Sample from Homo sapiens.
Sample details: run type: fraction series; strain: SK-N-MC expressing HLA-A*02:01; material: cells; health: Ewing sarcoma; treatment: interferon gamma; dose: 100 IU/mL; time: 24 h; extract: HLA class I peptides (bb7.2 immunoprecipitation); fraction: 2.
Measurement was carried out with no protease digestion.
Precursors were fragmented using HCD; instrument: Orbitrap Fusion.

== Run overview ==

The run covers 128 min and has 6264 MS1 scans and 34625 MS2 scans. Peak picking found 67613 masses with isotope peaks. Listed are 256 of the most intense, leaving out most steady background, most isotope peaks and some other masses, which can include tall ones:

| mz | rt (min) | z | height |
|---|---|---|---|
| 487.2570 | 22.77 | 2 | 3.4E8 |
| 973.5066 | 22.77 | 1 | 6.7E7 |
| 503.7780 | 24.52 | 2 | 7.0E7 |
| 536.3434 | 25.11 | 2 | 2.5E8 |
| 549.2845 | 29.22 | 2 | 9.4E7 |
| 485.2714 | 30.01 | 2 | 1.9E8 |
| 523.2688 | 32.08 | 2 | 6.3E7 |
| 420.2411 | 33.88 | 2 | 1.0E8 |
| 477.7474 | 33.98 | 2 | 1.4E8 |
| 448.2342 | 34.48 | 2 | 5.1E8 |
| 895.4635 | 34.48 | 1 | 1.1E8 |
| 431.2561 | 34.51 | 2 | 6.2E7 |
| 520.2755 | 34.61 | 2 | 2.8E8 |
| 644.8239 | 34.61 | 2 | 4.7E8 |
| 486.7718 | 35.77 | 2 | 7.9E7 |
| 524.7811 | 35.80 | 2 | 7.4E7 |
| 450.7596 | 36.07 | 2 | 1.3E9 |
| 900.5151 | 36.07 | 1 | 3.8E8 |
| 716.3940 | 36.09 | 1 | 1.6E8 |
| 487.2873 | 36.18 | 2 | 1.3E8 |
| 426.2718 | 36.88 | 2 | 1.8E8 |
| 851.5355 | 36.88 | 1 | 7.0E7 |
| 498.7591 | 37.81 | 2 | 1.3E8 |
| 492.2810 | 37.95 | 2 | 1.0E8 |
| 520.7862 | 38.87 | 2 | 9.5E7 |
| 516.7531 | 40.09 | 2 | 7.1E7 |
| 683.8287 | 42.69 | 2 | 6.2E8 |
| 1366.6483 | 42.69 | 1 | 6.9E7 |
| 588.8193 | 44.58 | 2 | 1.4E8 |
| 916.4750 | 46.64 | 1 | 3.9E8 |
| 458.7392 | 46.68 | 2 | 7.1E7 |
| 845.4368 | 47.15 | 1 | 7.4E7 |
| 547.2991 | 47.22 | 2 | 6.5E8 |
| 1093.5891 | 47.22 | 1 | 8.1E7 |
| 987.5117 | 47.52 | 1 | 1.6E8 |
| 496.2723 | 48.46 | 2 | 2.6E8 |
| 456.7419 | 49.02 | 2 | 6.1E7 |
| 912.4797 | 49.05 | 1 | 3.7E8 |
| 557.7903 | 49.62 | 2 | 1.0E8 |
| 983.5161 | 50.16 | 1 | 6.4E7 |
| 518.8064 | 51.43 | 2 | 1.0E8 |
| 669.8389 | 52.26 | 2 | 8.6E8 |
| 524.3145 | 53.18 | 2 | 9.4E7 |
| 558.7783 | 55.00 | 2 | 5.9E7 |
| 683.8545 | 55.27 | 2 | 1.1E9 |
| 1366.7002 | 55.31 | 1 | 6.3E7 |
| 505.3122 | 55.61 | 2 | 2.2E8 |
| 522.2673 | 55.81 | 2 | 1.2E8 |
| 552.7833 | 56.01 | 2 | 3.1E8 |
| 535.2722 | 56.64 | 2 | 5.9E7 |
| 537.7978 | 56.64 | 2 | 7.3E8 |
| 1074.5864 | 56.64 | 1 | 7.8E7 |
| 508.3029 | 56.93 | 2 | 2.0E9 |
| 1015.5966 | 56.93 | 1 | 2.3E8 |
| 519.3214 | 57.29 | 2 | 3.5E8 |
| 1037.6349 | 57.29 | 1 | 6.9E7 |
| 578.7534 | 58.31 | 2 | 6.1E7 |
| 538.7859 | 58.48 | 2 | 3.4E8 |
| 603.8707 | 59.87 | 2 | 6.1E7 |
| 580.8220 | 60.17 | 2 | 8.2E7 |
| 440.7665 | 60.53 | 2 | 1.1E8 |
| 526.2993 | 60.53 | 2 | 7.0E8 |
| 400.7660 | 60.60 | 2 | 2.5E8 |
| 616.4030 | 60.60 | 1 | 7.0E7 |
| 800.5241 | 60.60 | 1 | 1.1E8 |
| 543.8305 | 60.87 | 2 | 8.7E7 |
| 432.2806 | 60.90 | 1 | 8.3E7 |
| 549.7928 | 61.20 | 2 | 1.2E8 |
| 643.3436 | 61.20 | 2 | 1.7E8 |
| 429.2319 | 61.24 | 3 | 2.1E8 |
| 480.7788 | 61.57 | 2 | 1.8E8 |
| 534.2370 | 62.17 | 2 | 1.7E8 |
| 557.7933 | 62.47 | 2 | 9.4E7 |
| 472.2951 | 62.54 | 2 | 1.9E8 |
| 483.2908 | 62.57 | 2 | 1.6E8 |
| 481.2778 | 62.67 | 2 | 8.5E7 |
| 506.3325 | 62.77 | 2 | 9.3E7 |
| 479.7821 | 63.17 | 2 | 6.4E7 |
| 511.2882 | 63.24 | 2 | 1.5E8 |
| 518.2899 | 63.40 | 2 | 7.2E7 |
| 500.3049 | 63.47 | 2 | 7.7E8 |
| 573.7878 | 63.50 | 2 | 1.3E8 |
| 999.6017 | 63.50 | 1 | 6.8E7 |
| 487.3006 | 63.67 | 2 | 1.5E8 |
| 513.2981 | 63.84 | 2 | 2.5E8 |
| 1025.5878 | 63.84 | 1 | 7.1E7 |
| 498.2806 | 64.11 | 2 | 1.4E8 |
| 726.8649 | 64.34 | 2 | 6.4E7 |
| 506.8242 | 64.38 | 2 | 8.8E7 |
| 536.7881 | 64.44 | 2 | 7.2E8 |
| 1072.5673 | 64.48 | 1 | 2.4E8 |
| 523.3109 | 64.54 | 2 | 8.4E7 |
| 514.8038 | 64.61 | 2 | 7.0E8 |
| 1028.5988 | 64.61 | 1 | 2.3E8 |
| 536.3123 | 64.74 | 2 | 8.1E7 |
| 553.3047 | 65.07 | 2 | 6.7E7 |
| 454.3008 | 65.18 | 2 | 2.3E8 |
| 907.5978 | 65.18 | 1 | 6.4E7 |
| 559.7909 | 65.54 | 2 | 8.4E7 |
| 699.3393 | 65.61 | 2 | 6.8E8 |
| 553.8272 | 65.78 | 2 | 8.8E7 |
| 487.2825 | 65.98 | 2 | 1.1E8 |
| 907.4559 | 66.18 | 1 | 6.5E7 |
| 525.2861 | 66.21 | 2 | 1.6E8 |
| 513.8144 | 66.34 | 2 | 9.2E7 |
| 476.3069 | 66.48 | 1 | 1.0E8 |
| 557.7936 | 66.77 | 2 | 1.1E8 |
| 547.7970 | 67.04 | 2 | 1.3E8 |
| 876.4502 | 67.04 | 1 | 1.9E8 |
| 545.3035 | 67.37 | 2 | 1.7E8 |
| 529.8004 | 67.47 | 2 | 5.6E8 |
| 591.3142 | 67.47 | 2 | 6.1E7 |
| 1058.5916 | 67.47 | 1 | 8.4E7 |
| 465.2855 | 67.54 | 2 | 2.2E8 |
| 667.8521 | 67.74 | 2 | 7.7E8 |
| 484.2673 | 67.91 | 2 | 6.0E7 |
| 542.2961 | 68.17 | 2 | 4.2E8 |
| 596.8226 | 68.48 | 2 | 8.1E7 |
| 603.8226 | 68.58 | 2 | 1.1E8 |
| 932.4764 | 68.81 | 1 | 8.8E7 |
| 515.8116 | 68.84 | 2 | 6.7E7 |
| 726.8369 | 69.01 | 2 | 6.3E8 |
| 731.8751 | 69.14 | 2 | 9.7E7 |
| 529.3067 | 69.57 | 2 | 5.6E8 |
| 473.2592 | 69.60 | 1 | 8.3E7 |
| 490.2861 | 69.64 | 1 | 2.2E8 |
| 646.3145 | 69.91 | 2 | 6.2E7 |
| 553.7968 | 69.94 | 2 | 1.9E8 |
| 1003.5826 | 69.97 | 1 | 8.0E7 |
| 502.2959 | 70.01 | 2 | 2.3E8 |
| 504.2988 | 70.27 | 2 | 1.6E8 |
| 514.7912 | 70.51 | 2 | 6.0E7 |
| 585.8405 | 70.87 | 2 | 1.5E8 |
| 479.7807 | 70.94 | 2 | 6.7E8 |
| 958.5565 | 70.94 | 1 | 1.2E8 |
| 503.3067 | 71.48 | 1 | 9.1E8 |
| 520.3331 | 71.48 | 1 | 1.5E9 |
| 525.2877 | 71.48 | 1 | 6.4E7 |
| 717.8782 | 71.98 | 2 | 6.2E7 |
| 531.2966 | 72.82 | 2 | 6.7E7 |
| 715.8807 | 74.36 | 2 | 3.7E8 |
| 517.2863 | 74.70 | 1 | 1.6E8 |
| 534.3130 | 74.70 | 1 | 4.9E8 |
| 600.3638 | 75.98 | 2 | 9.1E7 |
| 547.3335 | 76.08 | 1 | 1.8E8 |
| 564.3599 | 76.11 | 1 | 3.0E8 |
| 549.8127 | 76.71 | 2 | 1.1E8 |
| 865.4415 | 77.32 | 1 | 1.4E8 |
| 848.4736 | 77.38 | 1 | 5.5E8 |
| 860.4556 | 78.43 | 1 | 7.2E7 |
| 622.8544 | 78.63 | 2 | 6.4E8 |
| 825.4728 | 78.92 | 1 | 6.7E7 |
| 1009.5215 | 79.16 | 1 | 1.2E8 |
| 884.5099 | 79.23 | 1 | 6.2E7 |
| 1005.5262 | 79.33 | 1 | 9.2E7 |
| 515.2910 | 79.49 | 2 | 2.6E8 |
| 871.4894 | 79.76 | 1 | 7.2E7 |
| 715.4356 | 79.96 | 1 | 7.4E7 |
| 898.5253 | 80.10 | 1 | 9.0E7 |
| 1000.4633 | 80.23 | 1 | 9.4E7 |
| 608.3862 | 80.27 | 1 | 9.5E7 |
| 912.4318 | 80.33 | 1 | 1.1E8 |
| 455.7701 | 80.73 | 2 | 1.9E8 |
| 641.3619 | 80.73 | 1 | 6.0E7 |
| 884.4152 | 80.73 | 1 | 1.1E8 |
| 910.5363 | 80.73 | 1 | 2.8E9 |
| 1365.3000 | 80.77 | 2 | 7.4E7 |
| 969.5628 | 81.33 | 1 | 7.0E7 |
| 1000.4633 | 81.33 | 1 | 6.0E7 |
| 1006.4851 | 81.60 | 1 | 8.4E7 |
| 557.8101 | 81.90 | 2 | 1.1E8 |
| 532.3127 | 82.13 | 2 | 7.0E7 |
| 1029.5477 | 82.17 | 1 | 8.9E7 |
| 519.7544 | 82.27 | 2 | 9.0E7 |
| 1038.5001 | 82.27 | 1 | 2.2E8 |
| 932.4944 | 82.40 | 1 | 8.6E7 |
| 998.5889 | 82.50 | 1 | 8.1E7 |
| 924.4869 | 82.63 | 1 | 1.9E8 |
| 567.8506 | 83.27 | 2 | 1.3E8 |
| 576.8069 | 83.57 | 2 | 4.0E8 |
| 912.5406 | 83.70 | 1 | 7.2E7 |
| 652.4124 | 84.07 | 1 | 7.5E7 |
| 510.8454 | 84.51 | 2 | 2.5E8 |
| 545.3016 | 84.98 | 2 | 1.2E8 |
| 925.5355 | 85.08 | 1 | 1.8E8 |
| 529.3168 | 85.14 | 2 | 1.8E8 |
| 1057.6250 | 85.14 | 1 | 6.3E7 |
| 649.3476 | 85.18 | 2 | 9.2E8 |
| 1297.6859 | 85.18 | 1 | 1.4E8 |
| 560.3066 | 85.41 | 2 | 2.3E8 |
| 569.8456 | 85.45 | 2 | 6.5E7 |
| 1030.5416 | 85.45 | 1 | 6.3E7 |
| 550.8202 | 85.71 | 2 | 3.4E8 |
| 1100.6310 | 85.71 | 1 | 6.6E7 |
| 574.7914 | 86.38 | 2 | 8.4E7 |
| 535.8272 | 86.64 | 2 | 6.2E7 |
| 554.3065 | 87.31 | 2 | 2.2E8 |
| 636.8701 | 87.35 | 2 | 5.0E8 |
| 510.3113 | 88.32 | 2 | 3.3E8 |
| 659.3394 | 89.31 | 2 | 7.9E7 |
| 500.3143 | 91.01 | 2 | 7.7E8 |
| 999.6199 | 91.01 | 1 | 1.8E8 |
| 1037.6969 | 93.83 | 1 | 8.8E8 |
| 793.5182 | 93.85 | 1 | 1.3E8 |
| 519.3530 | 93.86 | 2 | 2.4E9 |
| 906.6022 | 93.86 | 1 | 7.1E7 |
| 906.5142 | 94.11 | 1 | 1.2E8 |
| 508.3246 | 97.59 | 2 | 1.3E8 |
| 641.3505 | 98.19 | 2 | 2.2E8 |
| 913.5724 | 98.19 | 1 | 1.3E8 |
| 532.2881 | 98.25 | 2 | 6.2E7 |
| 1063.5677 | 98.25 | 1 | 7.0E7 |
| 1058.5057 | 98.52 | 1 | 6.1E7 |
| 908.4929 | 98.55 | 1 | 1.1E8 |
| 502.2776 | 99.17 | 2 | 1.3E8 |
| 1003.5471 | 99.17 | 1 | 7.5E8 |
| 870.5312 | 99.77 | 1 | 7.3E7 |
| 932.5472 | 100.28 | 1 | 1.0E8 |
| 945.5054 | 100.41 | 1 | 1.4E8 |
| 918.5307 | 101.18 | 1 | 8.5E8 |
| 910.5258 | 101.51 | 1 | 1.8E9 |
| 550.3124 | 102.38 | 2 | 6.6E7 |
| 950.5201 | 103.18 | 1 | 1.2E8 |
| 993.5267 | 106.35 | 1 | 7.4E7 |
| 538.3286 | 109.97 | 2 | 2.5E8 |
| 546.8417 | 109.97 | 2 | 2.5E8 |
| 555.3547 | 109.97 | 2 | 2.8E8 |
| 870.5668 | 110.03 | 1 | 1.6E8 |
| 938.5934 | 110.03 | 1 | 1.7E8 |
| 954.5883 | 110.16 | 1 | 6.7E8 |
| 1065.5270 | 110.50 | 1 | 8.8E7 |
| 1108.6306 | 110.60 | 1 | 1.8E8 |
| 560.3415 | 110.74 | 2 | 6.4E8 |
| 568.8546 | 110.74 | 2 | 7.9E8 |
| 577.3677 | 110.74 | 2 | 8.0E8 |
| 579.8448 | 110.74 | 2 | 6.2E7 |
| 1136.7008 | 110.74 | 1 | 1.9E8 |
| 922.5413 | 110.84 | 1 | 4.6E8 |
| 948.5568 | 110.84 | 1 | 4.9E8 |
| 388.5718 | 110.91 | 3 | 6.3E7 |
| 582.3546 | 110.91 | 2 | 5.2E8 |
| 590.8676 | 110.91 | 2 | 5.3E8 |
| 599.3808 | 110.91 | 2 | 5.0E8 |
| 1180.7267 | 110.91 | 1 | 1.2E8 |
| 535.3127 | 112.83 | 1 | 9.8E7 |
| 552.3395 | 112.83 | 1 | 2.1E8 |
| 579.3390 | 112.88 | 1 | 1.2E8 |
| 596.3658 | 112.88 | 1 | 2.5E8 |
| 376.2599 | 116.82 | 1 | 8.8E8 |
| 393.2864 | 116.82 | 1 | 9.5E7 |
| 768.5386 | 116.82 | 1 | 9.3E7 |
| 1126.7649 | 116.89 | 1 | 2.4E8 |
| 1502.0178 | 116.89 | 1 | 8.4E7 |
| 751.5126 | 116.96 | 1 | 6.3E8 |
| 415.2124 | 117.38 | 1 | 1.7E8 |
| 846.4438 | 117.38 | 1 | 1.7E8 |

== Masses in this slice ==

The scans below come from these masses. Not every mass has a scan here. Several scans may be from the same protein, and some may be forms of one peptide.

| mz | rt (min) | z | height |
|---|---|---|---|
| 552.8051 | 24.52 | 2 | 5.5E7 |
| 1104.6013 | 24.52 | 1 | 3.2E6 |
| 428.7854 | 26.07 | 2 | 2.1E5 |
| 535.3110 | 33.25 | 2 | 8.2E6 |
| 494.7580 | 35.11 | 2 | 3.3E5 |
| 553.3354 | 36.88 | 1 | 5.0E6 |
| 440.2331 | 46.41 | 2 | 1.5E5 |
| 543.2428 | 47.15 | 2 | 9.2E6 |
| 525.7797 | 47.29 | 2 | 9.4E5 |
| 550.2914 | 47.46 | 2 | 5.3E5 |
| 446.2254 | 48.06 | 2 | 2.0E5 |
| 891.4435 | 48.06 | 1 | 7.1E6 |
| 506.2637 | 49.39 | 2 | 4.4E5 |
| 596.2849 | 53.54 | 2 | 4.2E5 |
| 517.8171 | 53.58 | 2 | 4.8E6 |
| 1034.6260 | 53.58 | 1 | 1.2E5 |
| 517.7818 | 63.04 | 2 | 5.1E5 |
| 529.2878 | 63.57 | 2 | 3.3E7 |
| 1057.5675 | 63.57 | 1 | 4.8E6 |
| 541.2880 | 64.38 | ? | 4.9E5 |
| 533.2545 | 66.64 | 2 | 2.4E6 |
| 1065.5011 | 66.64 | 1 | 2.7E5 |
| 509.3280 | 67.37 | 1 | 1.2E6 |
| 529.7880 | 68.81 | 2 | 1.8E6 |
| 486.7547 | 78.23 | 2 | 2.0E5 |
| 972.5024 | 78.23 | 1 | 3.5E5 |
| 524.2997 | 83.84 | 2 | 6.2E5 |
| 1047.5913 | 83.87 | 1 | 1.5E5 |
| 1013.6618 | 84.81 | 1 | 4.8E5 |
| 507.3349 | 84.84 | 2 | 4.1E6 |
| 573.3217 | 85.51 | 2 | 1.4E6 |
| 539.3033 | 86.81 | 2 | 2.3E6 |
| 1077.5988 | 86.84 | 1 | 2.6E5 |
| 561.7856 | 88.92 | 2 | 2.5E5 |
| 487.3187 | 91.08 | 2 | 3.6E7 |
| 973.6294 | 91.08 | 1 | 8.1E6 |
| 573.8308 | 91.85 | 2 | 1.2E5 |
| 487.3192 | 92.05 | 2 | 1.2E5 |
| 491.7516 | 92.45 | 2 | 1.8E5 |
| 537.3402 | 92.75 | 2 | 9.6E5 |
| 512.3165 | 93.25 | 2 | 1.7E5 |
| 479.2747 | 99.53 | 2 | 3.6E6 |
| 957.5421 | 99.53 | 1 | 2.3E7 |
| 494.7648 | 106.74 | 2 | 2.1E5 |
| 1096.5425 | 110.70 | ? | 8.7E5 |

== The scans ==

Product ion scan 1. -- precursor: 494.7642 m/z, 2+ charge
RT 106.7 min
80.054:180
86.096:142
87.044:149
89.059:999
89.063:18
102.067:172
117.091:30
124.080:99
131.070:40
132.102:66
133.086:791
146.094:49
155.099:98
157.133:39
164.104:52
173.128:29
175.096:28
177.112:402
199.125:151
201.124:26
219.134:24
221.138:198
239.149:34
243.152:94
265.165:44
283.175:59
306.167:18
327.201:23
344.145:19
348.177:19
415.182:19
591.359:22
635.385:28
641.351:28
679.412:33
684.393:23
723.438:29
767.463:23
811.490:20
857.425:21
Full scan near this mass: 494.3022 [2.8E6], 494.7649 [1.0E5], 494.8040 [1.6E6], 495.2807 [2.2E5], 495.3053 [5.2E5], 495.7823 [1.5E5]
Best match: ALDDLIDTL (tentative, 60%)
Annotated peaks: 132.102 y1 | 348.177 y3 | 415.182 b4 | 641.351 b6 | 857.425 b8 | 157.133 a2 | 86.096 imm. L/I

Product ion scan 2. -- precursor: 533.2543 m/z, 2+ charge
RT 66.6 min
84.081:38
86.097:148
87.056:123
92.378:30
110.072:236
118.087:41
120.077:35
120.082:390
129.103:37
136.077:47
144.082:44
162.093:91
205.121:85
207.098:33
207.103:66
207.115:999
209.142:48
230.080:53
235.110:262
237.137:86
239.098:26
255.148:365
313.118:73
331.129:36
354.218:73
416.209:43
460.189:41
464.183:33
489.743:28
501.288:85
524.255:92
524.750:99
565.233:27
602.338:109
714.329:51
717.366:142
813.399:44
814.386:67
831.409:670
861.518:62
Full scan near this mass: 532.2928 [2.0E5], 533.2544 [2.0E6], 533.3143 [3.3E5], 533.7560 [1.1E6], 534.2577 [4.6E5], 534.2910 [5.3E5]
Best match: SFNDTFVHV (firm, 99%)
Annotated peaks: 118.087 y1 | 255.148 y2 | 354.218 y3 | 501.288 y4 | 602.338 y5 | 717.366 y6 | 831.409 y7 | 416.209 y7 2+ | 489.743 y8 2+ | 235.110 b2 | 464.183 b4 | 565.233 b5 | 237.137 y2-H2O | 813.399 y7-H2O | 814.386 y7-NH3 | 207.115 a2 | 524.255 parent-H2O 2+ | 524.750 parent-NH3 2+ | 230.080 int. ND | 313.118 int. NDT-H2O | 331.129 int. NDT | 87.056 imm. N | 110.072 imm. H | 120.082 imm. F

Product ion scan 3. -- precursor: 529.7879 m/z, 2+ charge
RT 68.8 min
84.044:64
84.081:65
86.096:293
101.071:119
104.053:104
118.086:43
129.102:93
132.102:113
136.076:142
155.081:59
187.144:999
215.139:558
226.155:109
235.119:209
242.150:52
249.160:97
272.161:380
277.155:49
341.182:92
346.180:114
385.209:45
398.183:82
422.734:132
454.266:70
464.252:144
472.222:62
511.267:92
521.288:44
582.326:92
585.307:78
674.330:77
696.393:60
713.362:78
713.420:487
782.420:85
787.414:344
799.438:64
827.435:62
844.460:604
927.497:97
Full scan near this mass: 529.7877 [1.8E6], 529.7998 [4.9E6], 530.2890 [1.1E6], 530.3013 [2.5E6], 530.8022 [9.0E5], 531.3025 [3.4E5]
Best match: YLPHYIPGV (firm, 99%)
Annotated peaks: 118.086 y1 | 272.161 y3 | 782.420 y7 | 277.155 b2 | 511.267 b4 | 674.330 b5 | 787.414 b6 | 385.209 b6-H2O 2+ | 249.160 a2 | 398.183 int. PHY | 86.096 imm. L/I | 136.076 imm. Y
Probably mixed in: TIMPKDIQL (2+), giving 132.102 y1 | 215.139 b2 | 346.180 b3 | 713.420 y6 | 799.438 b7 | 844.460 y7 | 927.497 b8

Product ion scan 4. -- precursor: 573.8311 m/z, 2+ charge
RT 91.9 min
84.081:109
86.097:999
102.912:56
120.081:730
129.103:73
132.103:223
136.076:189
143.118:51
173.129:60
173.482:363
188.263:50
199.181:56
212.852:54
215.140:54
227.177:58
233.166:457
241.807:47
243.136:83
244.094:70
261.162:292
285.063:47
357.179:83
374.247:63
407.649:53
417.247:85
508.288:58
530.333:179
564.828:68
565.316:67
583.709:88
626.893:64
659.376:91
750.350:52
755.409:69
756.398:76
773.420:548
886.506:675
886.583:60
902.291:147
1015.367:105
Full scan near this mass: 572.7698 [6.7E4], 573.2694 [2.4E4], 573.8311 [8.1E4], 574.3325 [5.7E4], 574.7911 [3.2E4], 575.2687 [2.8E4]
Best match: FLLNELERL (firm, 99%)
Annotated peaks: 132.103 y1 | 417.247 y3 | 530.333 y4 | 659.376 y5 | 773.420 y6 | 886.506 y7 | 261.162 b2 | 374.247 b3 | 508.288 b8 2+ | 755.409 y6-H2O | 756.398 y6-NH3 | 233.166 a2 | 564.828 parent-H2O 2+ | 565.316 parent-NH3 2+ | 199.181 int. LL-CO | 215.140 int. EL-CO | 227.177 int. LL | 243.136 int. EL | 244.094 int. NE | 357.179 int. LNE | 86.097 imm. L/I | 120.081 imm. F

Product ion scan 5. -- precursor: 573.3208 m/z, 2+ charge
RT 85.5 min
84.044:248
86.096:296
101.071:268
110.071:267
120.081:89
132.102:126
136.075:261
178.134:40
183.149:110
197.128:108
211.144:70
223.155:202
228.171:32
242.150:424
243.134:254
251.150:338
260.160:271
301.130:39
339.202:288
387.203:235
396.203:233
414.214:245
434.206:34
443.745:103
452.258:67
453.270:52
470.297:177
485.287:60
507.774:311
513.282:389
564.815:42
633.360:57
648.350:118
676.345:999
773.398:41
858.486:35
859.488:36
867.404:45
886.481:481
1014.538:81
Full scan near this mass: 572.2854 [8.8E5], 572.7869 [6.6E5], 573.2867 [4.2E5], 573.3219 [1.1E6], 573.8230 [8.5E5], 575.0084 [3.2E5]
Best match: HLYVYPLQL (firm, 99%)
Annotated peaks: 132.102 y1 | 260.160 y2 | 470.297 y4 | 633.360 y5 | 251.150 b2 | 414.214 b3 | 513.282 b4 | 676.345 b5 | 773.398 b6 | 387.203 b6 2+ | 886.481 b7 | 443.745 b7 2+ | 1014.538 b8 | 507.774 b8 2+ | 242.150 y2-H2O | 243.134 y2-NH3 | 453.270 y4-NH3 | 396.203 b3-H2O | 223.155 a2 | 485.287 a4 | 648.350 a5 | 858.486 a7 | 183.149 int. PL-CO | 211.144 int. PL | 339.202 int. PLQ | 84.044 imm. Q-NH3 | 86.096 imm. L/I | 101.071 imm. Q | 110.071 imm. H | 136.075 imm. Y | 859.488 a7 isotope

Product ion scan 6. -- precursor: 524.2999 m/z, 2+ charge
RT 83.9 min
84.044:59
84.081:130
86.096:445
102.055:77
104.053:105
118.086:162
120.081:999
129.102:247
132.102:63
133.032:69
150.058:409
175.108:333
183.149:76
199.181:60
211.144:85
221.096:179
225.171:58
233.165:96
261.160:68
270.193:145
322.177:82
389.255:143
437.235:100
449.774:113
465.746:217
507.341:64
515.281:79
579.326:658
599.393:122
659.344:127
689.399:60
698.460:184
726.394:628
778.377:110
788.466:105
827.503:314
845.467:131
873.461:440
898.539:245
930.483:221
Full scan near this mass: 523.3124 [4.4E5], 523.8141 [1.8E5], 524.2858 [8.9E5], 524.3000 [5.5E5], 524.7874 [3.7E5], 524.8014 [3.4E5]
Best match: KLFPIVEAM (firm, 99%)
Annotated peaks: 150.058 y1 | 221.096 y2 | 659.344 y6 | 389.255 b3 | 599.393 b5 | 698.460 b6 | 827.503 b7 | 898.539 b8 | 449.774 b8 2+ | 183.149 int. PI-CO | 211.144 int. PI | 233.165 int. LF-CO | 261.160 int. LF | 84.044 imm. E-H2O | 84.081 imm. K-NH3 | 86.096 imm. L/I | 102.055 imm. E | 104.053 imm. M | 120.081 imm. F
Probably mixed in: RLPPDFFGV (2+), giving 118.086 y1 | 175.108 y2 | 270.193 b2 | 322.177 y3 | 579.326 b5 | 726.394 b6 | 778.377 y7 | 873.461 b7 | 930.483 b8

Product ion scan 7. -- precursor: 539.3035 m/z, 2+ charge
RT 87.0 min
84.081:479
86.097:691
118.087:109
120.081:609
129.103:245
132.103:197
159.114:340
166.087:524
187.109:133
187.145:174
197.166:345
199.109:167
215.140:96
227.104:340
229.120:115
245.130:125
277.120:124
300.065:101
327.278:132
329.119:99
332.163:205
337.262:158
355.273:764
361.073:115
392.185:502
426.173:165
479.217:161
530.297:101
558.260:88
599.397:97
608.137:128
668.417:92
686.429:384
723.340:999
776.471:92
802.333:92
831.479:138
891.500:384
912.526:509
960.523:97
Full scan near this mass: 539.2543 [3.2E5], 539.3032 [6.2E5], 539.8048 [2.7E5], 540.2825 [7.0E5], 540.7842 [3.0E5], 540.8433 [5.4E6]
Best match: KILPFSPEF (firm, 99%)
Annotated peaks: 166.087 y1 | 392.185 y3 | 479.217 y4 | 723.340 y6 | 355.273 b3 | 599.397 b5 | 686.429 b6 | 912.526 b8 | 277.120 y2-H2O | 337.262 b3-H2O | 668.417 b6-H2O | 327.278 a3 | 530.297 parent-H2O 2+ | 199.109 int. PE-CO | 227.104 int. PE | 245.130 int. PF | 332.163 int. PFS | 558.260 int. PFSPE | 84.081 imm. K-NH3 | 86.097 imm. L/I | 120.081 imm. F

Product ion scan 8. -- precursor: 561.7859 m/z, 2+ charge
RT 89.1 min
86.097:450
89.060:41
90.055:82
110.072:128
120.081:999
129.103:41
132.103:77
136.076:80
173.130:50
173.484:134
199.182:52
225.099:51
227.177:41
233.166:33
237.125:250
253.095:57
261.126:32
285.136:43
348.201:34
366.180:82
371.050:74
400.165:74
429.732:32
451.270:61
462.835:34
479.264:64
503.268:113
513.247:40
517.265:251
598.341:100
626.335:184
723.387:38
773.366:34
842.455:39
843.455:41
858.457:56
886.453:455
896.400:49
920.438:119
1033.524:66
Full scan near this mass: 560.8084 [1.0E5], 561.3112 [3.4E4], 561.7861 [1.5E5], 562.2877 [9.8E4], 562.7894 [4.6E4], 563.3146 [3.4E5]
Best match: ILDHFPYFA (firm, 99%)
Annotated peaks: 90.055 y1 | 237.125 y2 | 896.400 y7 | 227.177 b2 | 479.264 b4 | 626.335 b5 | 723.387 b6 | 886.453 b7 | 1033.524 b8 | 517.265 b8 2+ | 199.182 a2 | 451.270 a4 | 598.341 a5 | 858.457 a7 | 225.099 int. DH-CO | 253.095 int. DH | 261.126 int. PY | 285.136 int. HF | 366.180 int. LDH | 400.165 int. DHF | 513.247 int. LDHF | 86.097 imm. L/I | 110.072 imm. H | 120.081 imm. F | 136.076 imm. Y

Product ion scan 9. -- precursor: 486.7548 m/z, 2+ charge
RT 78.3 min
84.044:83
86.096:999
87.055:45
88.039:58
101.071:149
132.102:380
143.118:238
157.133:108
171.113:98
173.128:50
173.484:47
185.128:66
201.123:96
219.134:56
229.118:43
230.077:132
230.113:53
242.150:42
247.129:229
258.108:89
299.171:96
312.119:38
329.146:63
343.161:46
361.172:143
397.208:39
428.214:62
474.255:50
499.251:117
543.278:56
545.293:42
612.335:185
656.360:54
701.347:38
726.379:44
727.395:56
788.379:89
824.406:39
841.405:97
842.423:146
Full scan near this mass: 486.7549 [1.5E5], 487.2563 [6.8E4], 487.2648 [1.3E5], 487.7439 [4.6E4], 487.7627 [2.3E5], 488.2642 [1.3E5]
Best match: GLQEAINDL (firm, 99%)
Annotated peaks: 132.102 y1 | 247.129 y2 | 361.172 y3 | 474.255 y4 | 545.293 y5 | 171.113 b2 | 299.171 b3 | 428.214 b4 | 499.251 b5 | 612.335 b6 | 726.379 b7 | 841.405 b8 | 229.118 y2-H2O | 343.161 y3-H2O | 143.118 a2 | 157.133 int. AI-CO | 185.128 int. AI | 230.077 int. ND | 230.113 int. QE-CO | 242.150 int. LQ | 258.108 int. QE | 329.146 int. QEA | 84.044 imm. E-H2O | 86.096 imm. L/I | 87.055 imm. N | 88.039 imm. D | 101.071 imm. Q

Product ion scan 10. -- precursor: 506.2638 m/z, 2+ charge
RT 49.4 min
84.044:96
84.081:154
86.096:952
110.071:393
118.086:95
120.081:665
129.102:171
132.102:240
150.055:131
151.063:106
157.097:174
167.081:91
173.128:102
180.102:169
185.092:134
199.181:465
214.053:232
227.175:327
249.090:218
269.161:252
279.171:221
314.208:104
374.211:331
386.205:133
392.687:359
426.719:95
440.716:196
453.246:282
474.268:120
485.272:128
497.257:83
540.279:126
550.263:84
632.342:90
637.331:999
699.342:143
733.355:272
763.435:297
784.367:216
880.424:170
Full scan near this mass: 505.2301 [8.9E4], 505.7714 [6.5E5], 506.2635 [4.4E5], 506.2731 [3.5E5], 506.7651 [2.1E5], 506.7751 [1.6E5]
Best match: TM[Oxidation]AGKEVFL (good, 90%)
Annotated peaks: 132.102 y1 | 279.171 y2 | 763.435 y7 | 249.090 b2 | 733.355 b7 | 880.424 b8 | 440.716 b8 2+ | 185.092 b2-CH4SO | 497.257 parent-H2O 2+ | 386.205 int. AGKE | 84.044 imm. E-H2O | 84.081 imm. K-NH3 | 86.096 imm. L/I | 120.081 imm. F
Probably mixed in: LLM[Oxidation]PSPSHL (2+), giving 227.175 b2 | 269.161 y2 | 374.211 b3 | 453.246 y4 | 540.279 y5 | 637.331 y6 | 784.367 y7

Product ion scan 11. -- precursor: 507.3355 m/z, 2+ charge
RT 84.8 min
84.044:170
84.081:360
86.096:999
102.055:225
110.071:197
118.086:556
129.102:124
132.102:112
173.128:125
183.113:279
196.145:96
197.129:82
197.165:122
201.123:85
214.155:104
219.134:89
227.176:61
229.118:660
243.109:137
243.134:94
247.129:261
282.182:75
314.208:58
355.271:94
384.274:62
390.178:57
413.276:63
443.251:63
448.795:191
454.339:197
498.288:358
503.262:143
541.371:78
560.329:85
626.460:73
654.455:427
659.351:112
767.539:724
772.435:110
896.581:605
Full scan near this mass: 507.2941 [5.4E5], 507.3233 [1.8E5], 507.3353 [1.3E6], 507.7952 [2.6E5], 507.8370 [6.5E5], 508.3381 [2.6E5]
Best match: KILVSLIEV (firm, 99%)
Annotated peaks: 118.086 y1 | 247.129 y2 | 560.329 y5 | 355.271 b3 | 454.339 b4 | 541.371 b5 | 654.455 b6 | 767.539 b7 | 384.274 b7 2+ | 896.581 b8 | 448.795 b8 2+ | 229.118 y2-H2O | 626.460 a6 | 173.128 int. SL-CO | 183.113 int. SL-H2O | 201.123 int. SL | 227.176 int. IL | 243.134 int. IE | 314.208 int. SLI | 413.276 int. ILVS | 443.251 int. SLIE | 84.044 imm. E-H2O | 84.081 imm. K-NH3 | 86.096 imm. L/I | 102.055 imm. E

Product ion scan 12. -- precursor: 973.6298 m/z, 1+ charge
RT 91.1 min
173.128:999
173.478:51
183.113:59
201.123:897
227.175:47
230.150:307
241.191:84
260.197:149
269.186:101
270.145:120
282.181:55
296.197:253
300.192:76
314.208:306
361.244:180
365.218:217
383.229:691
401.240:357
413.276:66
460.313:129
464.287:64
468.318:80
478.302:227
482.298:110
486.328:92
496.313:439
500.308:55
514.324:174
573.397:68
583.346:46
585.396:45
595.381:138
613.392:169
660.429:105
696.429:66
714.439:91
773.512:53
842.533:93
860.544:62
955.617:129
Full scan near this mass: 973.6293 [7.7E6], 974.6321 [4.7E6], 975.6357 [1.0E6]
Best match: SILSLVTKI (firm, 99%)
Annotated peaks: 260.197 y2 | 361.244 y3 | 460.313 y4 | 573.397 y5 | 660.429 y6 | 773.512 y7 | 201.123 b2 | 314.208 b3 | 401.240 b4 | 514.324 b5 | 613.392 b6 | 714.439 b7 | 842.533 b8 | 383.229 b4-H2O | 496.313 b5-H2O | 595.381 b6-H2O | 696.429 b7-H2O | 173.128 a2 | 486.328 a5 | 585.396 a6 | 955.617 parent-H2O | 227.175 int. IL | 230.150 int. TK | 282.181 int. SLV-H2O | 300.192 int. SLV | 413.276 int. LSLV

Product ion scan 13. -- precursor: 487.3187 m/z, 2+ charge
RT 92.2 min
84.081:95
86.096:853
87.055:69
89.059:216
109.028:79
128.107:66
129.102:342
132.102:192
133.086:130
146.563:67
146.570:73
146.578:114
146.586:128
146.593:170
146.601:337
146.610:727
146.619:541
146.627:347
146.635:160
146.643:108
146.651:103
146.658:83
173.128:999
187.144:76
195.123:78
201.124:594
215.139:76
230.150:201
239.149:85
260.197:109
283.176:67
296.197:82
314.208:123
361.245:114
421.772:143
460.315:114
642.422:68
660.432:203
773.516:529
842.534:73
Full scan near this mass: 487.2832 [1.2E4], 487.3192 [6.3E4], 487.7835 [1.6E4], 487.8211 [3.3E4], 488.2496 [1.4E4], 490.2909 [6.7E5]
Same neutral mass as scan 12, in a different charge state. Shared peaks include that scan's b2, b3, b8, y2, y3, y4, y6 and y7.
Best match: SILSLVTKI (good, 90%) / VTISLKVTL (speculative, 5%)
Annotated peaks (best match): 132.102 y1 | 260.197 y2 | 361.245 y3 | 460.315 y4 | 660.432 y6 | 773.516 y7 | 201.124 b2 | 314.208 b3 | 842.534 b8 | 421.772 b8 2+ | 642.422 y6-H2O | 296.197 b3-H2O | 173.128 a2 | 230.150 int. TK | 84.081 imm. K-NH3 | 86.096 imm. L/I

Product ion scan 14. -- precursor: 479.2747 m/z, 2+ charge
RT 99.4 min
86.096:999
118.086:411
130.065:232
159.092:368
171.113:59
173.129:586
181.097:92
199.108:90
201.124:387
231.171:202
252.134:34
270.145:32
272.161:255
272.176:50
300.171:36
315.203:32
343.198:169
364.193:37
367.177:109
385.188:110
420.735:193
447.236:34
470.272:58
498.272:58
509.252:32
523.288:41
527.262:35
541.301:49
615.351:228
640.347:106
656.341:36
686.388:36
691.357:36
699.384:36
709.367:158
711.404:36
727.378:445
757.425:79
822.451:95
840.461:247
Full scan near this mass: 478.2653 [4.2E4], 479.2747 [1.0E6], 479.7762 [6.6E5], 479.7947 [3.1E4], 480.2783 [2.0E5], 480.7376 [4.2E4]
Best match: SLAAPTWLV (firm, 99%)
Annotated peaks: 118.086 y1 | 231.171 y2 | 615.351 y5 | 686.388 y6 | 757.425 y7 | 201.124 b2 | 272.161 b3 | 343.198 b4 | 541.301 b6 | 727.378 b7 | 840.461 b8 | 523.288 b6-H2O | 709.367 b7-H2O | 822.451 b8-H2O | 173.129 a2 | 315.203 a4 | 699.384 a7 | 470.272 parent-H2O 2+ | 171.113 int. PT-CO | 181.097 int. PT-H2O | 199.108 int. PT | 252.134 int. APT-H2O | 270.145 int. APT | 272.176 int. WL-CO | 300.171 int. WL | 367.177 int. PTW-H2O | 385.188 int. PTW | 498.272 int. PTWL | 86.096 imm. L/I | 159.092 imm. W

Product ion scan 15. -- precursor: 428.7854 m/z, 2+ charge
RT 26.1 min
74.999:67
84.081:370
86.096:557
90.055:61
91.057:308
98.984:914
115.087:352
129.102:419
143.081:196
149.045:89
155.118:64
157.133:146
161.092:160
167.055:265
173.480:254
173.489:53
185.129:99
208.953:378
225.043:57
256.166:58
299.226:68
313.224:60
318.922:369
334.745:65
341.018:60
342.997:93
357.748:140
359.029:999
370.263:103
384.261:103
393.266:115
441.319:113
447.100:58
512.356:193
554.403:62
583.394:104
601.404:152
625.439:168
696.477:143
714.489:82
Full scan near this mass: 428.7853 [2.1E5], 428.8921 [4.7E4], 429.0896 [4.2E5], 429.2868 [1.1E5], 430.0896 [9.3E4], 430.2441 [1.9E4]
Best match: AALKKALAA (firm, 99%)
Annotated peaks: 90.055 y1 | 161.092 y2 | 601.404 y6 | 714.489 y7 | 357.748 y7 2+ | 393.266 y8 2+ | 143.081 b2 | 256.166 b3 | 384.261 b4 | 512.356 b5 | 583.394 b6 | 696.477 b7 | 115.087 a2 | 313.224 int. ALK | 441.319 int. ALKK | 84.081 imm. K-NH3 | 86.096 imm. L/I

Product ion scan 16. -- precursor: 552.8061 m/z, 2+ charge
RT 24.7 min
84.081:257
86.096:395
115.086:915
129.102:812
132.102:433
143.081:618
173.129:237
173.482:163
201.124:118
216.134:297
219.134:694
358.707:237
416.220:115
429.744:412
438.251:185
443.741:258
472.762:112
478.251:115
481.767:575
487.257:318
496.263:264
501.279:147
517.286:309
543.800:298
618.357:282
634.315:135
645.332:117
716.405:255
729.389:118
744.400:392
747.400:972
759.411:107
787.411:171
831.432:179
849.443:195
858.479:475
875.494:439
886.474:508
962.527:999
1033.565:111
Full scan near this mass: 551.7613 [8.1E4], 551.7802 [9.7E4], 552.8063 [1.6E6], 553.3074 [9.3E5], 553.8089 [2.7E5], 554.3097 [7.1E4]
Best match: AASKERSGVSL (firm, 99%)
Annotated peaks: 132.102 y1 | 219.134 y2 | 618.357 y6 | 747.400 y7 | 875.494 y8 | 438.251 y8 2+ | 962.527 y9 | 481.767 y9 2+ | 1033.565 y10 | 517.286 y10 2+ | 143.081 b2 | 487.257 b5 | 787.411 b8 | 886.474 b9 | 443.741 b9 2+ | 201.124 y2-H2O | 729.389 y7-H2O | 472.762 y9-H2O 2+ | 478.251 b10-H2O 2+ | 115.086 a2 | 759.411 a8 | 858.479 a9 | 543.800 parent-H2O 2+ | 216.134 int. SK | 501.279 int. SKER | 84.081 imm. K-NH3 | 86.096 imm. L/I

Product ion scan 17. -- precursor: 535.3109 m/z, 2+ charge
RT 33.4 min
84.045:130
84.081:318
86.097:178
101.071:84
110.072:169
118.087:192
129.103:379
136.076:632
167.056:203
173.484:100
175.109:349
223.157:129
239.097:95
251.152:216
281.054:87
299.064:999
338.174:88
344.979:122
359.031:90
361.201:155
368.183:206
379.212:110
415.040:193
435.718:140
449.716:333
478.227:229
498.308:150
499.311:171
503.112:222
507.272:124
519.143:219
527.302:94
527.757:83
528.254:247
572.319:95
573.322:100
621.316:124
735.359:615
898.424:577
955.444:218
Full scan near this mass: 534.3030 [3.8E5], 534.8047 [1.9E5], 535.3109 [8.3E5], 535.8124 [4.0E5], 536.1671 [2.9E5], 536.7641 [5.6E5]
Best match: unknown

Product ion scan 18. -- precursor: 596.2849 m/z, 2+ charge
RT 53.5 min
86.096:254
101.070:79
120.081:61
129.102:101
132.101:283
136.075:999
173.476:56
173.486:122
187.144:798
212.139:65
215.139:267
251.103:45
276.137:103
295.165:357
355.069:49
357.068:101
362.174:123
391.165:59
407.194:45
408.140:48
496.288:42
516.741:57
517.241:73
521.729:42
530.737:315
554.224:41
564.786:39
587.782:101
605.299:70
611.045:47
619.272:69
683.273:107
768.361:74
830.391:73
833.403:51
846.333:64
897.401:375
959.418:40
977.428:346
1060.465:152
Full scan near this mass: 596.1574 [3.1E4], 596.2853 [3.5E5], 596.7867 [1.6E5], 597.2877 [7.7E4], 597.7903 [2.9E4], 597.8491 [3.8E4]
Best match: TIM[Oxidation]KDYEYL (firm, 99%)
Annotated peaks: 132.101 y1 | 295.165 y2 | 830.391 y6 | 977.428 y7 | 215.139 b2 | 362.174 b3 | 605.299 b5 | 768.361 b6 | 897.401 b7 | 1060.465 b8 | 530.737 b8 2+ | 959.418 y7-H2O | 833.403 b7-CH4SO | 521.729 b8-H2O 2+ | 187.144 a2 | 276.137 int. M[Oxidation]K | 391.165 int. M[Oxidation]KD | 407.194 int. KDY | 408.140 int. DYE | 554.224 int. M[Oxidation]KDY | 86.096 imm. L/I | 136.075 imm. Y

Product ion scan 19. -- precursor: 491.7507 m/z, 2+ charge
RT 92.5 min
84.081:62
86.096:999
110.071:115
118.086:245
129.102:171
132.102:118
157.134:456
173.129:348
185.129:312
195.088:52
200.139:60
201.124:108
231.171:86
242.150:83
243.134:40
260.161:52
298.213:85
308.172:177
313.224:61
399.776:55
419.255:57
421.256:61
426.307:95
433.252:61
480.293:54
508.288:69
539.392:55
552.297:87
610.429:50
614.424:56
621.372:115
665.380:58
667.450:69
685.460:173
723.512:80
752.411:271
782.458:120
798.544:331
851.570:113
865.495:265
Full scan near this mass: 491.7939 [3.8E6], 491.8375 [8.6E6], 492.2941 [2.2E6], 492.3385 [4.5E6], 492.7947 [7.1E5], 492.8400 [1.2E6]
Best match: none found

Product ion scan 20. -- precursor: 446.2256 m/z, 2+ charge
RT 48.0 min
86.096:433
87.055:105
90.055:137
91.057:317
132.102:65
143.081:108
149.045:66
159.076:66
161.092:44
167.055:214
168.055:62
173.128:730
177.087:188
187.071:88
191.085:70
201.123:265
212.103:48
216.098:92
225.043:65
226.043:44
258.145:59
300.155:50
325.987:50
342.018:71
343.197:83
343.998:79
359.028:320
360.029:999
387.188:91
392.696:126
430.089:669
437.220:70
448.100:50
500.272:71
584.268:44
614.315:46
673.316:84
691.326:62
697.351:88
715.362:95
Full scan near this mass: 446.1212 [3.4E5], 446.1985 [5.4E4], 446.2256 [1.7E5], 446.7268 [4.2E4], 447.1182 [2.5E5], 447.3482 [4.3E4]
Best match: SLGEINTSA (firm, 99%)
Annotated peaks: 90.055 y1 | 177.087 y2 | 691.326 y7 | 201.123 b2 | 258.145 b3 | 387.188 b4 | 500.272 b5 | 614.315 b6 | 715.362 b7 | 159.076 y2-H2O | 673.316 y7-H2O | 697.351 b7-H2O | 173.128 a2 | 437.220 parent-H2O 2+ | 300.155 int. LGE | 86.096 imm. L/I | 87.055 imm. N

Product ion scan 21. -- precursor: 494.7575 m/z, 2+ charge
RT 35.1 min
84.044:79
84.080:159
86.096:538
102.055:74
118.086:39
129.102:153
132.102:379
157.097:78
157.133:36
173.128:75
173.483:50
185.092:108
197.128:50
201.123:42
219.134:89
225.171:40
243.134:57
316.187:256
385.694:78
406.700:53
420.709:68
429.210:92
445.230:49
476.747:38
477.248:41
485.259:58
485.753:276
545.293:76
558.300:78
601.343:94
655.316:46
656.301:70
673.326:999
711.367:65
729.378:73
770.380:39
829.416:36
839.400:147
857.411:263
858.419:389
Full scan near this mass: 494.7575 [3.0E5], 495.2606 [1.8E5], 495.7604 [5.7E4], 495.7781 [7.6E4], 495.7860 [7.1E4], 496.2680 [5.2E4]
Best match: RLNSSDPSL (firm, 99%)
Annotated peaks: 132.102 y1 | 219.134 y2 | 316.187 y3 | 558.300 b5 | 673.326 b6 | 770.380 b7 | 385.694 b7 2+ | 857.411 b8 | 429.210 b8 2+ | 201.123 y2-H2O | 655.316 b6-H2O | 656.301 b6-NH3 | 839.400 b8-H2O | 829.416 a8 | 485.753 parent-H2O 2+ | 157.097 int. PS-CO | 185.092 int. PS | 86.096 imm. L/I
Probably mixed in: KISESPSEI (2+), giving 445.230 y4 | 545.293 b5 | 729.378 b7 | 858.419 b8

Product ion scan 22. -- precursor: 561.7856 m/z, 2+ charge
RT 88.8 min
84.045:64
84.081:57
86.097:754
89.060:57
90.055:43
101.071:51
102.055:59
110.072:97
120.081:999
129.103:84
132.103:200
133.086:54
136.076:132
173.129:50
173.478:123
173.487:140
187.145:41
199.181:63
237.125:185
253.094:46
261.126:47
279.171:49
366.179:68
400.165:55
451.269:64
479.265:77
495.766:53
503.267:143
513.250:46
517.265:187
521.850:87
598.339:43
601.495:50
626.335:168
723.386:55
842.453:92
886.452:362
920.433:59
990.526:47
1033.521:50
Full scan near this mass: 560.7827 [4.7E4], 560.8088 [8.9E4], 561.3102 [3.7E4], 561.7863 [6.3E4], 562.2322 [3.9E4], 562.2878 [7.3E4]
Same precursor as scan 8 and at about the same time. The peaks in common include that scan's b4, b5, b6, b7, b8, b8 2+, y1 and y2.
Best match: ILDHFPYFA (firm, 99%)
Annotated peaks: 90.055 y1 | 237.125 y2 | 479.265 b4 | 626.335 b5 | 723.386 b6 | 886.452 b7 | 1033.521 b8 | 517.265 b8 2+ | 199.181 a2 | 451.269 a4 | 598.339 a5 | 253.094 int. DH | 261.126 int. PY | 366.179 int. LDH | 400.165 int. DHF | 513.250 int. LDHF | 86.097 imm. L/I | 110.072 imm. H | 120.081 imm. F | 136.076 imm. Y

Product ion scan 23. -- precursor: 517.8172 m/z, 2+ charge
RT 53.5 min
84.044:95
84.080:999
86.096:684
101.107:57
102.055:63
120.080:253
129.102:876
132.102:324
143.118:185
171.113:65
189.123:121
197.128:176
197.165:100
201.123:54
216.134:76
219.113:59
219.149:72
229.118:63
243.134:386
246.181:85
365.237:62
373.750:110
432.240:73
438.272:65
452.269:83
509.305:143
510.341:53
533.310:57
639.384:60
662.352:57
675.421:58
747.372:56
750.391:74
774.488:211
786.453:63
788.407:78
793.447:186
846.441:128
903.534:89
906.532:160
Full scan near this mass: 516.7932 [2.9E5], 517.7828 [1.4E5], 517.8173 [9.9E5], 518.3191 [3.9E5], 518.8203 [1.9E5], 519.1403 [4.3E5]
Best match: KLSKAFVEL (good, 95%)
Annotated peaks: 132.102 y1 | 793.447 y7 | 906.532 y8 | 675.421 b6 | 774.488 b7 | 903.534 b8 | 452.269 b8 2+ | 243.134 y2-H2O | 510.341 b5-H2O | 101.107 a1 | 509.305 parent-NH3 2+ | 201.123 int. LS | 216.134 int. SK | 219.113 int. AF | 229.118 int. VE | 84.044 imm. E-H2O | 84.080 imm. K-NH3 | 86.096 imm. L/I | 102.055 imm. E | 120.080 imm. F

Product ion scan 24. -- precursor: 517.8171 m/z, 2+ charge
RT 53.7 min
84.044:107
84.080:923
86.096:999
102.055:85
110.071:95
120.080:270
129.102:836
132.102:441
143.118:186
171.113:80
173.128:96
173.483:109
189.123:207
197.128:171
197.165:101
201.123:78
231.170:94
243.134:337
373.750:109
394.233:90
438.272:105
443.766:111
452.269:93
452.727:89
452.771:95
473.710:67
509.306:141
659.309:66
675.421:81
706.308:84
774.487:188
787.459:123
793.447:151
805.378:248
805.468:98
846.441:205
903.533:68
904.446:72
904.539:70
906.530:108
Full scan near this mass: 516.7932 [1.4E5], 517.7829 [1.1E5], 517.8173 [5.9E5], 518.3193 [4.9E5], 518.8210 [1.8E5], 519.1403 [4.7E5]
The same precursor as scan 23 and at about the same time. Recurring here: that scan's b6, b7, b8, b8 2+, y1, y7 and y8.
Best match: KLSKAFVEL (firm, 98%)
Annotated peaks: 132.102 y1 | 793.447 y7 | 906.530 y8 | 675.421 b6 | 774.487 b7 | 903.533 b8 | 452.269 b8 2+ | 243.134 y2-H2O | 509.306 parent-NH3 2+ | 84.044 imm. E-H2O | 84.080 imm. K-NH3 | 86.096 imm. L/I | 102.055 imm. E | 120.080 imm. F | 452.771 b8 2+ isotope | 904.539 b8 isotope

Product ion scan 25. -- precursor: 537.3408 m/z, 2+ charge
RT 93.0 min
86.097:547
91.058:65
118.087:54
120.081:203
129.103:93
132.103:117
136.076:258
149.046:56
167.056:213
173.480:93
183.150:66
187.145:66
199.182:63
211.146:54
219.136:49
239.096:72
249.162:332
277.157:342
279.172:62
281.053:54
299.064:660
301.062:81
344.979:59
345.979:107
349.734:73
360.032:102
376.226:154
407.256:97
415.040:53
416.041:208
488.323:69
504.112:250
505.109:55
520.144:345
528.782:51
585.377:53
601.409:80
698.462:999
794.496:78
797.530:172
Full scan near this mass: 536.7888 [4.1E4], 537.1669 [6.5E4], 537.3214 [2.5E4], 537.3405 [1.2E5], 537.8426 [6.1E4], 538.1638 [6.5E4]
Best match: YLVPLLRSL (firm, 99%)
Annotated peaks: 132.103 y1 | 219.136 y2 | 488.323 y4 | 601.409 y5 | 698.462 y6 | 349.734 y6 2+ | 797.530 y7 | 277.157 b2 | 376.226 b3 | 249.162 a2 | 183.150 int. PL-CO | 211.146 int. PL | 86.097 imm. L/I | 136.076 imm. Y

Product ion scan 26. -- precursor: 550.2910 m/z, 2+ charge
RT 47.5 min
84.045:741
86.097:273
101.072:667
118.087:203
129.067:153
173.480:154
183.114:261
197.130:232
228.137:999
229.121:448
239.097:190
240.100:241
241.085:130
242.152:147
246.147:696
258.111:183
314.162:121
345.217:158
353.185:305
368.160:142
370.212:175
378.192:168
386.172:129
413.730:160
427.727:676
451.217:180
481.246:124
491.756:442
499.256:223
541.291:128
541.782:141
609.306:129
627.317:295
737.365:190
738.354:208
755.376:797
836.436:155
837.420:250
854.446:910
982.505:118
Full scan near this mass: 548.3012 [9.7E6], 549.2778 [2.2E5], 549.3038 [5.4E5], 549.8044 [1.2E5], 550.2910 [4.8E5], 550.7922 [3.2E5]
Best match: QLQEQQVQV (firm, 99%)
Annotated peaks: 118.087 y1 | 246.147 y2 | 345.217 y3 | 242.152 b2 | 370.212 b3 | 499.256 b4 | 627.317 b5 | 755.376 b6 | 854.446 b7 | 982.505 b8 | 228.137 y2-H2O | 229.121 y2-NH3 | 353.185 b3-NH3 | 481.246 b4-H2O | 609.306 b5-H2O | 737.365 b6-H2O | 738.354 b6-NH3 | 836.436 b7-H2O | 837.420 b7-NH3 | 101.072 a1 | 541.291 parent-H2O 2+ | 541.782 parent-NH3 2+ | 240.100 int. QE-H2O | 258.111 int. QE | 368.160 int. QEQ-H2O | 386.172 int. QEQ | 84.045 imm. E-H2O | 86.097 imm. L/I

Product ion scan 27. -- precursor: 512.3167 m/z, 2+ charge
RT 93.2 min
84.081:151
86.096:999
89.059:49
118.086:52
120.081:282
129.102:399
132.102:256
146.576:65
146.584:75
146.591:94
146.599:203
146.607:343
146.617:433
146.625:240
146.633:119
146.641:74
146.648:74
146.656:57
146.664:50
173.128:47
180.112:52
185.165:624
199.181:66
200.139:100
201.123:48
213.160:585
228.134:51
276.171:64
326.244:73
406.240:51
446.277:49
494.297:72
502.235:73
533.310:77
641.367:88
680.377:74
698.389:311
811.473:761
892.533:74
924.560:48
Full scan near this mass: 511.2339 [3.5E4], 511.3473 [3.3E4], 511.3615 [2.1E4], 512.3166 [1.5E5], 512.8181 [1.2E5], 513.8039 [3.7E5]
Best match: VLLGFKSFL (firm, 99%)
Annotated peaks: 132.102 y1 | 494.297 y4 | 641.367 y5 | 698.389 y6 | 811.473 y7 | 406.240 y7 2+ | 924.560 y8 | 213.160 b2 | 326.244 b3 | 892.533 b8 | 680.377 y6-H2O | 185.165 a2 | 276.171 int. FK | 446.277 int. LGFK | 84.081 imm. K-NH3 | 86.096 imm. L/I | 120.081 imm. F

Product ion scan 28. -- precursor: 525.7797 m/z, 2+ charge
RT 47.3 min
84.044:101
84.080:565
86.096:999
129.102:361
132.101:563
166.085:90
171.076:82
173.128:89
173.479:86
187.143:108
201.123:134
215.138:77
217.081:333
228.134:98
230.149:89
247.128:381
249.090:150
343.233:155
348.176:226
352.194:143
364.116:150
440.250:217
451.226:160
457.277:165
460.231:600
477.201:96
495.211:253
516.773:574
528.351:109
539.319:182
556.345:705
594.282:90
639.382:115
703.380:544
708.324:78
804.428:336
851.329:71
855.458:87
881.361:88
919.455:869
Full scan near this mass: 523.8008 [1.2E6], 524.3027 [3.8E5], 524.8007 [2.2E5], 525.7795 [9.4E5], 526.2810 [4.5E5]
Best match: KTLNVM[Oxidation]TDL (firm, 99%)
Annotated peaks: 132.101 y1 | 247.128 y2 | 348.176 y3 | 495.211 y4 | 594.282 y5 | 708.324 y6 | 230.149 b2 | 343.233 b3 | 457.277 b4 | 556.345 b5 | 703.380 b6 | 352.194 b6 2+ | 804.428 b7 | 919.455 b8 | 460.231 b8 2+ | 477.201 y4-H2O | 440.250 b4-NH3 | 539.319 b5-NH3 | 639.382 b6-CH4SO | 855.458 b8-CH4SO | 451.226 b8-H2O 2+ | 528.351 a5 | 516.773 parent-H2O 2+ | 187.143 int. TL-CO | 215.138 int. TL | 217.081 int. TD | 228.134 int. LN | 249.090 int. M[Oxidation]T | 364.116 int. M[Oxidation]TD | 84.080 imm. K-NH3 | 86.096 imm. L/I

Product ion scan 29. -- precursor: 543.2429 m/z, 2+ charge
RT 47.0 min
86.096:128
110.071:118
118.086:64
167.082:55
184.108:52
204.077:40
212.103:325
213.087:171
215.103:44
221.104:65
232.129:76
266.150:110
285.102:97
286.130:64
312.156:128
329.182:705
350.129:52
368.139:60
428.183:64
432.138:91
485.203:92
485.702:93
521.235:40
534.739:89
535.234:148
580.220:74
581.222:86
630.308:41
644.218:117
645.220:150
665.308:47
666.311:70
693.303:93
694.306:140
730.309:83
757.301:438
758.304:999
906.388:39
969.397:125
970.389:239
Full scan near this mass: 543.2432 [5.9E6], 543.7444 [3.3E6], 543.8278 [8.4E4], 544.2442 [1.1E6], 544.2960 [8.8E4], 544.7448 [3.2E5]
Best match: no peptide assigned

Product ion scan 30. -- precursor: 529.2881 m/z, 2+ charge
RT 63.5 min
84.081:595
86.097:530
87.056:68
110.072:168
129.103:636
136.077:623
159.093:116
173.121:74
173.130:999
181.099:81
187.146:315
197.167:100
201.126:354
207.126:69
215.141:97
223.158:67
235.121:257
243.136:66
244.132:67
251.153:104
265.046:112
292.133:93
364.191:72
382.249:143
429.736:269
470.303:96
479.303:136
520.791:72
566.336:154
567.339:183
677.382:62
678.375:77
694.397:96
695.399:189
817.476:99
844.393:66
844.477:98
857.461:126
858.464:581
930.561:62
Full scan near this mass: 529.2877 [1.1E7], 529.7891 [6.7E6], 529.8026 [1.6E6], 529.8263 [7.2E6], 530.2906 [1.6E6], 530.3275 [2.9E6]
Best match: SLYQSPHLL (firm, 99%)
Annotated peaks: 382.249 y3 | 479.303 y4 | 566.336 y5 | 694.397 y6 | 857.461 y7 | 201.126 b2 | 364.191 b3 | 173.130 a2 | 207.126 int. PH-CO | 223.158 int. HL-CO | 235.121 int. PH | 251.153 int. HL | 292.133 int. YQ | 86.097 imm. L/I | 110.072 imm. H | 136.077 imm. Y

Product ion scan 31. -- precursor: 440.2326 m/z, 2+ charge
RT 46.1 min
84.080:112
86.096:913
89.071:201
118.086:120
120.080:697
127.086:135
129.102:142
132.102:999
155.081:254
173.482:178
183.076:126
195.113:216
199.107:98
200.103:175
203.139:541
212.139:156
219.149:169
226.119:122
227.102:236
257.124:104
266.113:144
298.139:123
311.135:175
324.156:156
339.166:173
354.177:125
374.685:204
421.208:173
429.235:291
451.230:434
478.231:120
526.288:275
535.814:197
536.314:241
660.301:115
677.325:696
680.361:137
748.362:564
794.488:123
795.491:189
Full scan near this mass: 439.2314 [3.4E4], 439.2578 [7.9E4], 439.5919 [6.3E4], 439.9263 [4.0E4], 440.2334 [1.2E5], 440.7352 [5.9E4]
Best match: AQGPPPEAL (firm, 99%)
Annotated peaks: 132.102 y1 | 203.139 y2 | 429.235 y4 | 526.288 y5 | 680.361 y7 | 200.103 b2 | 257.124 b3 | 354.177 b4 | 451.230 b5 | 677.325 b7 | 748.362 b8 | 183.076 b2-NH3 | 660.301 b7-NH3 | 127.086 int. GP-CO | 155.081 int. GP | 195.113 int. PP | 199.107 int. PE-CO | 227.102 int. PE | 298.139 int. PEA | 324.156 int. PPE | 421.208 int. PPPE | 86.096 imm. L/I

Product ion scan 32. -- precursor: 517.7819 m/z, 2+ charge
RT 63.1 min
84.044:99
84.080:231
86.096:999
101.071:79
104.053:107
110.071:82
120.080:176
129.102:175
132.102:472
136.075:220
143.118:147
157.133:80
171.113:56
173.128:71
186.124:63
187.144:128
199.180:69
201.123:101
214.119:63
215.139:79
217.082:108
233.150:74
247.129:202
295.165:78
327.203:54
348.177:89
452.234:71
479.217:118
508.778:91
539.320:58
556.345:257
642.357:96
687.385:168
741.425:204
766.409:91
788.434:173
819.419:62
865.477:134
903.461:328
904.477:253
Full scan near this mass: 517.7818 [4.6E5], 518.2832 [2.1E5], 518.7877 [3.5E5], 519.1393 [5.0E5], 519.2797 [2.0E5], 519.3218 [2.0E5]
Against scan 28, the neutral mass is about 16.00 Da lighter. Shared peaks include scan 28's b5, y1, y2 and y3. Shifted by that mass, divided by the ion's charge: scan 28's b6 to 687.385, b7 to 788.434, b8 to 903.461, b8 2+ to 452.234, y4 to 479.217.
Best match: KTLNVMTDL (firm, 99%)
Annotated peaks: 132.102 y1 | 247.129 y2 | 348.177 y3 | 479.217 y4 | 556.345 b5 | 687.385 b6 | 788.434 b7 | 903.461 b8 | 452.234 b8 2+ | 539.320 b5-NH3 | 508.778 parent-H2O 2+ | 186.124 int. NV-CO | 187.144 int. TL-CO | 214.119 int. NV | 215.139 int. TL | 217.082 int. TD | 327.203 int. LNV | 84.080 imm. K-NH3 | 86.096 imm. L/I | 104.053 imm. M

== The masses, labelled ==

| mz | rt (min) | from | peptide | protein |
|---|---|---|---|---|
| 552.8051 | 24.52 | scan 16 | AASKERSGVSL | H1-4 (or a close relative) |
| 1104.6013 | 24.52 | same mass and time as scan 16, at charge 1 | AASKERSGVSL | H1-4 (or a close relative) |
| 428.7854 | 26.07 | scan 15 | AALKKALAA | H1-4 (or a close relative) |
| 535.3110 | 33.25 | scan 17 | unassigned | - |
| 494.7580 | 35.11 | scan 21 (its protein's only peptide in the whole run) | RLNSSDPSL | DDX20 (rests on one peptide) |
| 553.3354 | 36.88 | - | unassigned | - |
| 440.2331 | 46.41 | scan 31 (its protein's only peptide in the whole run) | AQGPPPEAL | RNF19B (rests on one peptide) |
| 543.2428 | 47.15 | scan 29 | unassigned | - |
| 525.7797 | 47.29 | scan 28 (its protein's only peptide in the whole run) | KTLNVM[Oxidation]TDL | TMEM18 (rests on one peptide) |
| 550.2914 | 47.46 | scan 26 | QLQEQQVQV | DES |
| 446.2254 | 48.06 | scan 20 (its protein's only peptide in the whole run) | SLGEINTSA | PTPRF (rests on one peptide) |
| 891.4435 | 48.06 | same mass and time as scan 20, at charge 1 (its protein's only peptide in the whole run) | SLGEINTSA | PTPRF (rests on one peptide) |
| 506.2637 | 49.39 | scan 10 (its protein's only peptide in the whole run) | TM[Oxidation]AGKEVFL | RECQL (rests on one peptide) |
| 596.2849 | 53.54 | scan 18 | TIM[Oxidation]KDYEYL | DDX60 |
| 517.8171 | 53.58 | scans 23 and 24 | KLSKAFVEL | PGM3 |
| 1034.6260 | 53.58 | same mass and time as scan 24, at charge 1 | KLSKAFVEL | PGM3 |
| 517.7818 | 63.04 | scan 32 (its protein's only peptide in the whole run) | KTLNVMTDL | TMEM18 (rests on one peptide) |
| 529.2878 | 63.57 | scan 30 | SLYQSPHLL | RADIL |
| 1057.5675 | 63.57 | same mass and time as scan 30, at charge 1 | SLYQSPHLL | RADIL |
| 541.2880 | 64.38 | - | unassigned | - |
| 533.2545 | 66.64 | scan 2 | SFNDTFVHV | RPS14 |
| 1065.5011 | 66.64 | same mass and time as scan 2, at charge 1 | SFNDTFVHV | RPS14 |
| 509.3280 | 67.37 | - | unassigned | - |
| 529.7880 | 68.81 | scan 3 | YLPHYIPGV | SEC16A |
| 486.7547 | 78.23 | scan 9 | GLQEAINDL | PGM3 |
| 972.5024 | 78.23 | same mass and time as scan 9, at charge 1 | GLQEAINDL | PGM3 |
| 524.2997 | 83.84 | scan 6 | KLFPIVEAM | XXYLT1 |
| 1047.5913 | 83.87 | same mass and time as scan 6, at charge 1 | KLFPIVEAM | XXYLT1 |
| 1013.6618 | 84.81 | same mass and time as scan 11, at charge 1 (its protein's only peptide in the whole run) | KILVSLIEV | UBAC1 (rests on one peptide) |
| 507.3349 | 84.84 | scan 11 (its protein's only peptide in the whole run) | KILVSLIEV | UBAC1 (rests on one peptide) |
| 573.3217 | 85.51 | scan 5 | HLYVYPLQL | DOCK11 |
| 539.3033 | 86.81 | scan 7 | KILPFSPEF | TARBP1 |
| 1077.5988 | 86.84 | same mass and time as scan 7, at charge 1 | KILPFSPEF | TARBP1 |
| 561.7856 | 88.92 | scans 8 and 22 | ILDHFPYFA | FOXN2 |
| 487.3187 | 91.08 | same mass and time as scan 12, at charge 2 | SILSLVTKI | ILF2 |
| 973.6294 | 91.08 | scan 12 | SILSLVTKI | ILF2 |
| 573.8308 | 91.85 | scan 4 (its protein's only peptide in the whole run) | FLLNELERL | CSAD (rests on one peptide) |
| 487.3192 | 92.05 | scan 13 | SILSLVTKI | ILF2 |
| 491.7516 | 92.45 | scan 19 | unassigned | - |
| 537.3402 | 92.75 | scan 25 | YLVPLLRSL | TARBP1 |
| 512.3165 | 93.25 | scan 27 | VLLGFKSFL | SLFN5 |
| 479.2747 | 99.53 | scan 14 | SLAAPTWLV | SEC16A |
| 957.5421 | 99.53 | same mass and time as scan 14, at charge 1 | SLAAPTWLV | SEC16A |
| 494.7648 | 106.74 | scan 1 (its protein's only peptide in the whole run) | ALDDLIDTL (uncertain) | CAST, if the peptide is right (rests on one peptide) |
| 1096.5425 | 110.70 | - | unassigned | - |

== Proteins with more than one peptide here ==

- Scans 3 and 14: 2 peptides of Protein transport protein Sec16A (SEC16A, O15027). These scans cover residues 157-165 and 1870-1878 of its 2357 residues.
- Scans 7 and 25: 2 peptides of tRNA (guanosine(18)-2'-O)-methyltransferase TARBP1 (TARBP1, Q13395). These scans cover residues 68-76 and 406-414 of its 1621 residues.
- Scans 9, 23 and 24: 2 peptides of Phosphoacetylglucosamine mutase (PGM3, O95394). These scans cover residues 186-194 and 476-484 of its 542 residues.
- Scans 15 and 16: 2 peptides of Histone H1.4 (H1-4, P10412). These scans cover residues 49-68 of its 219 residues. Each could also come from a close relative.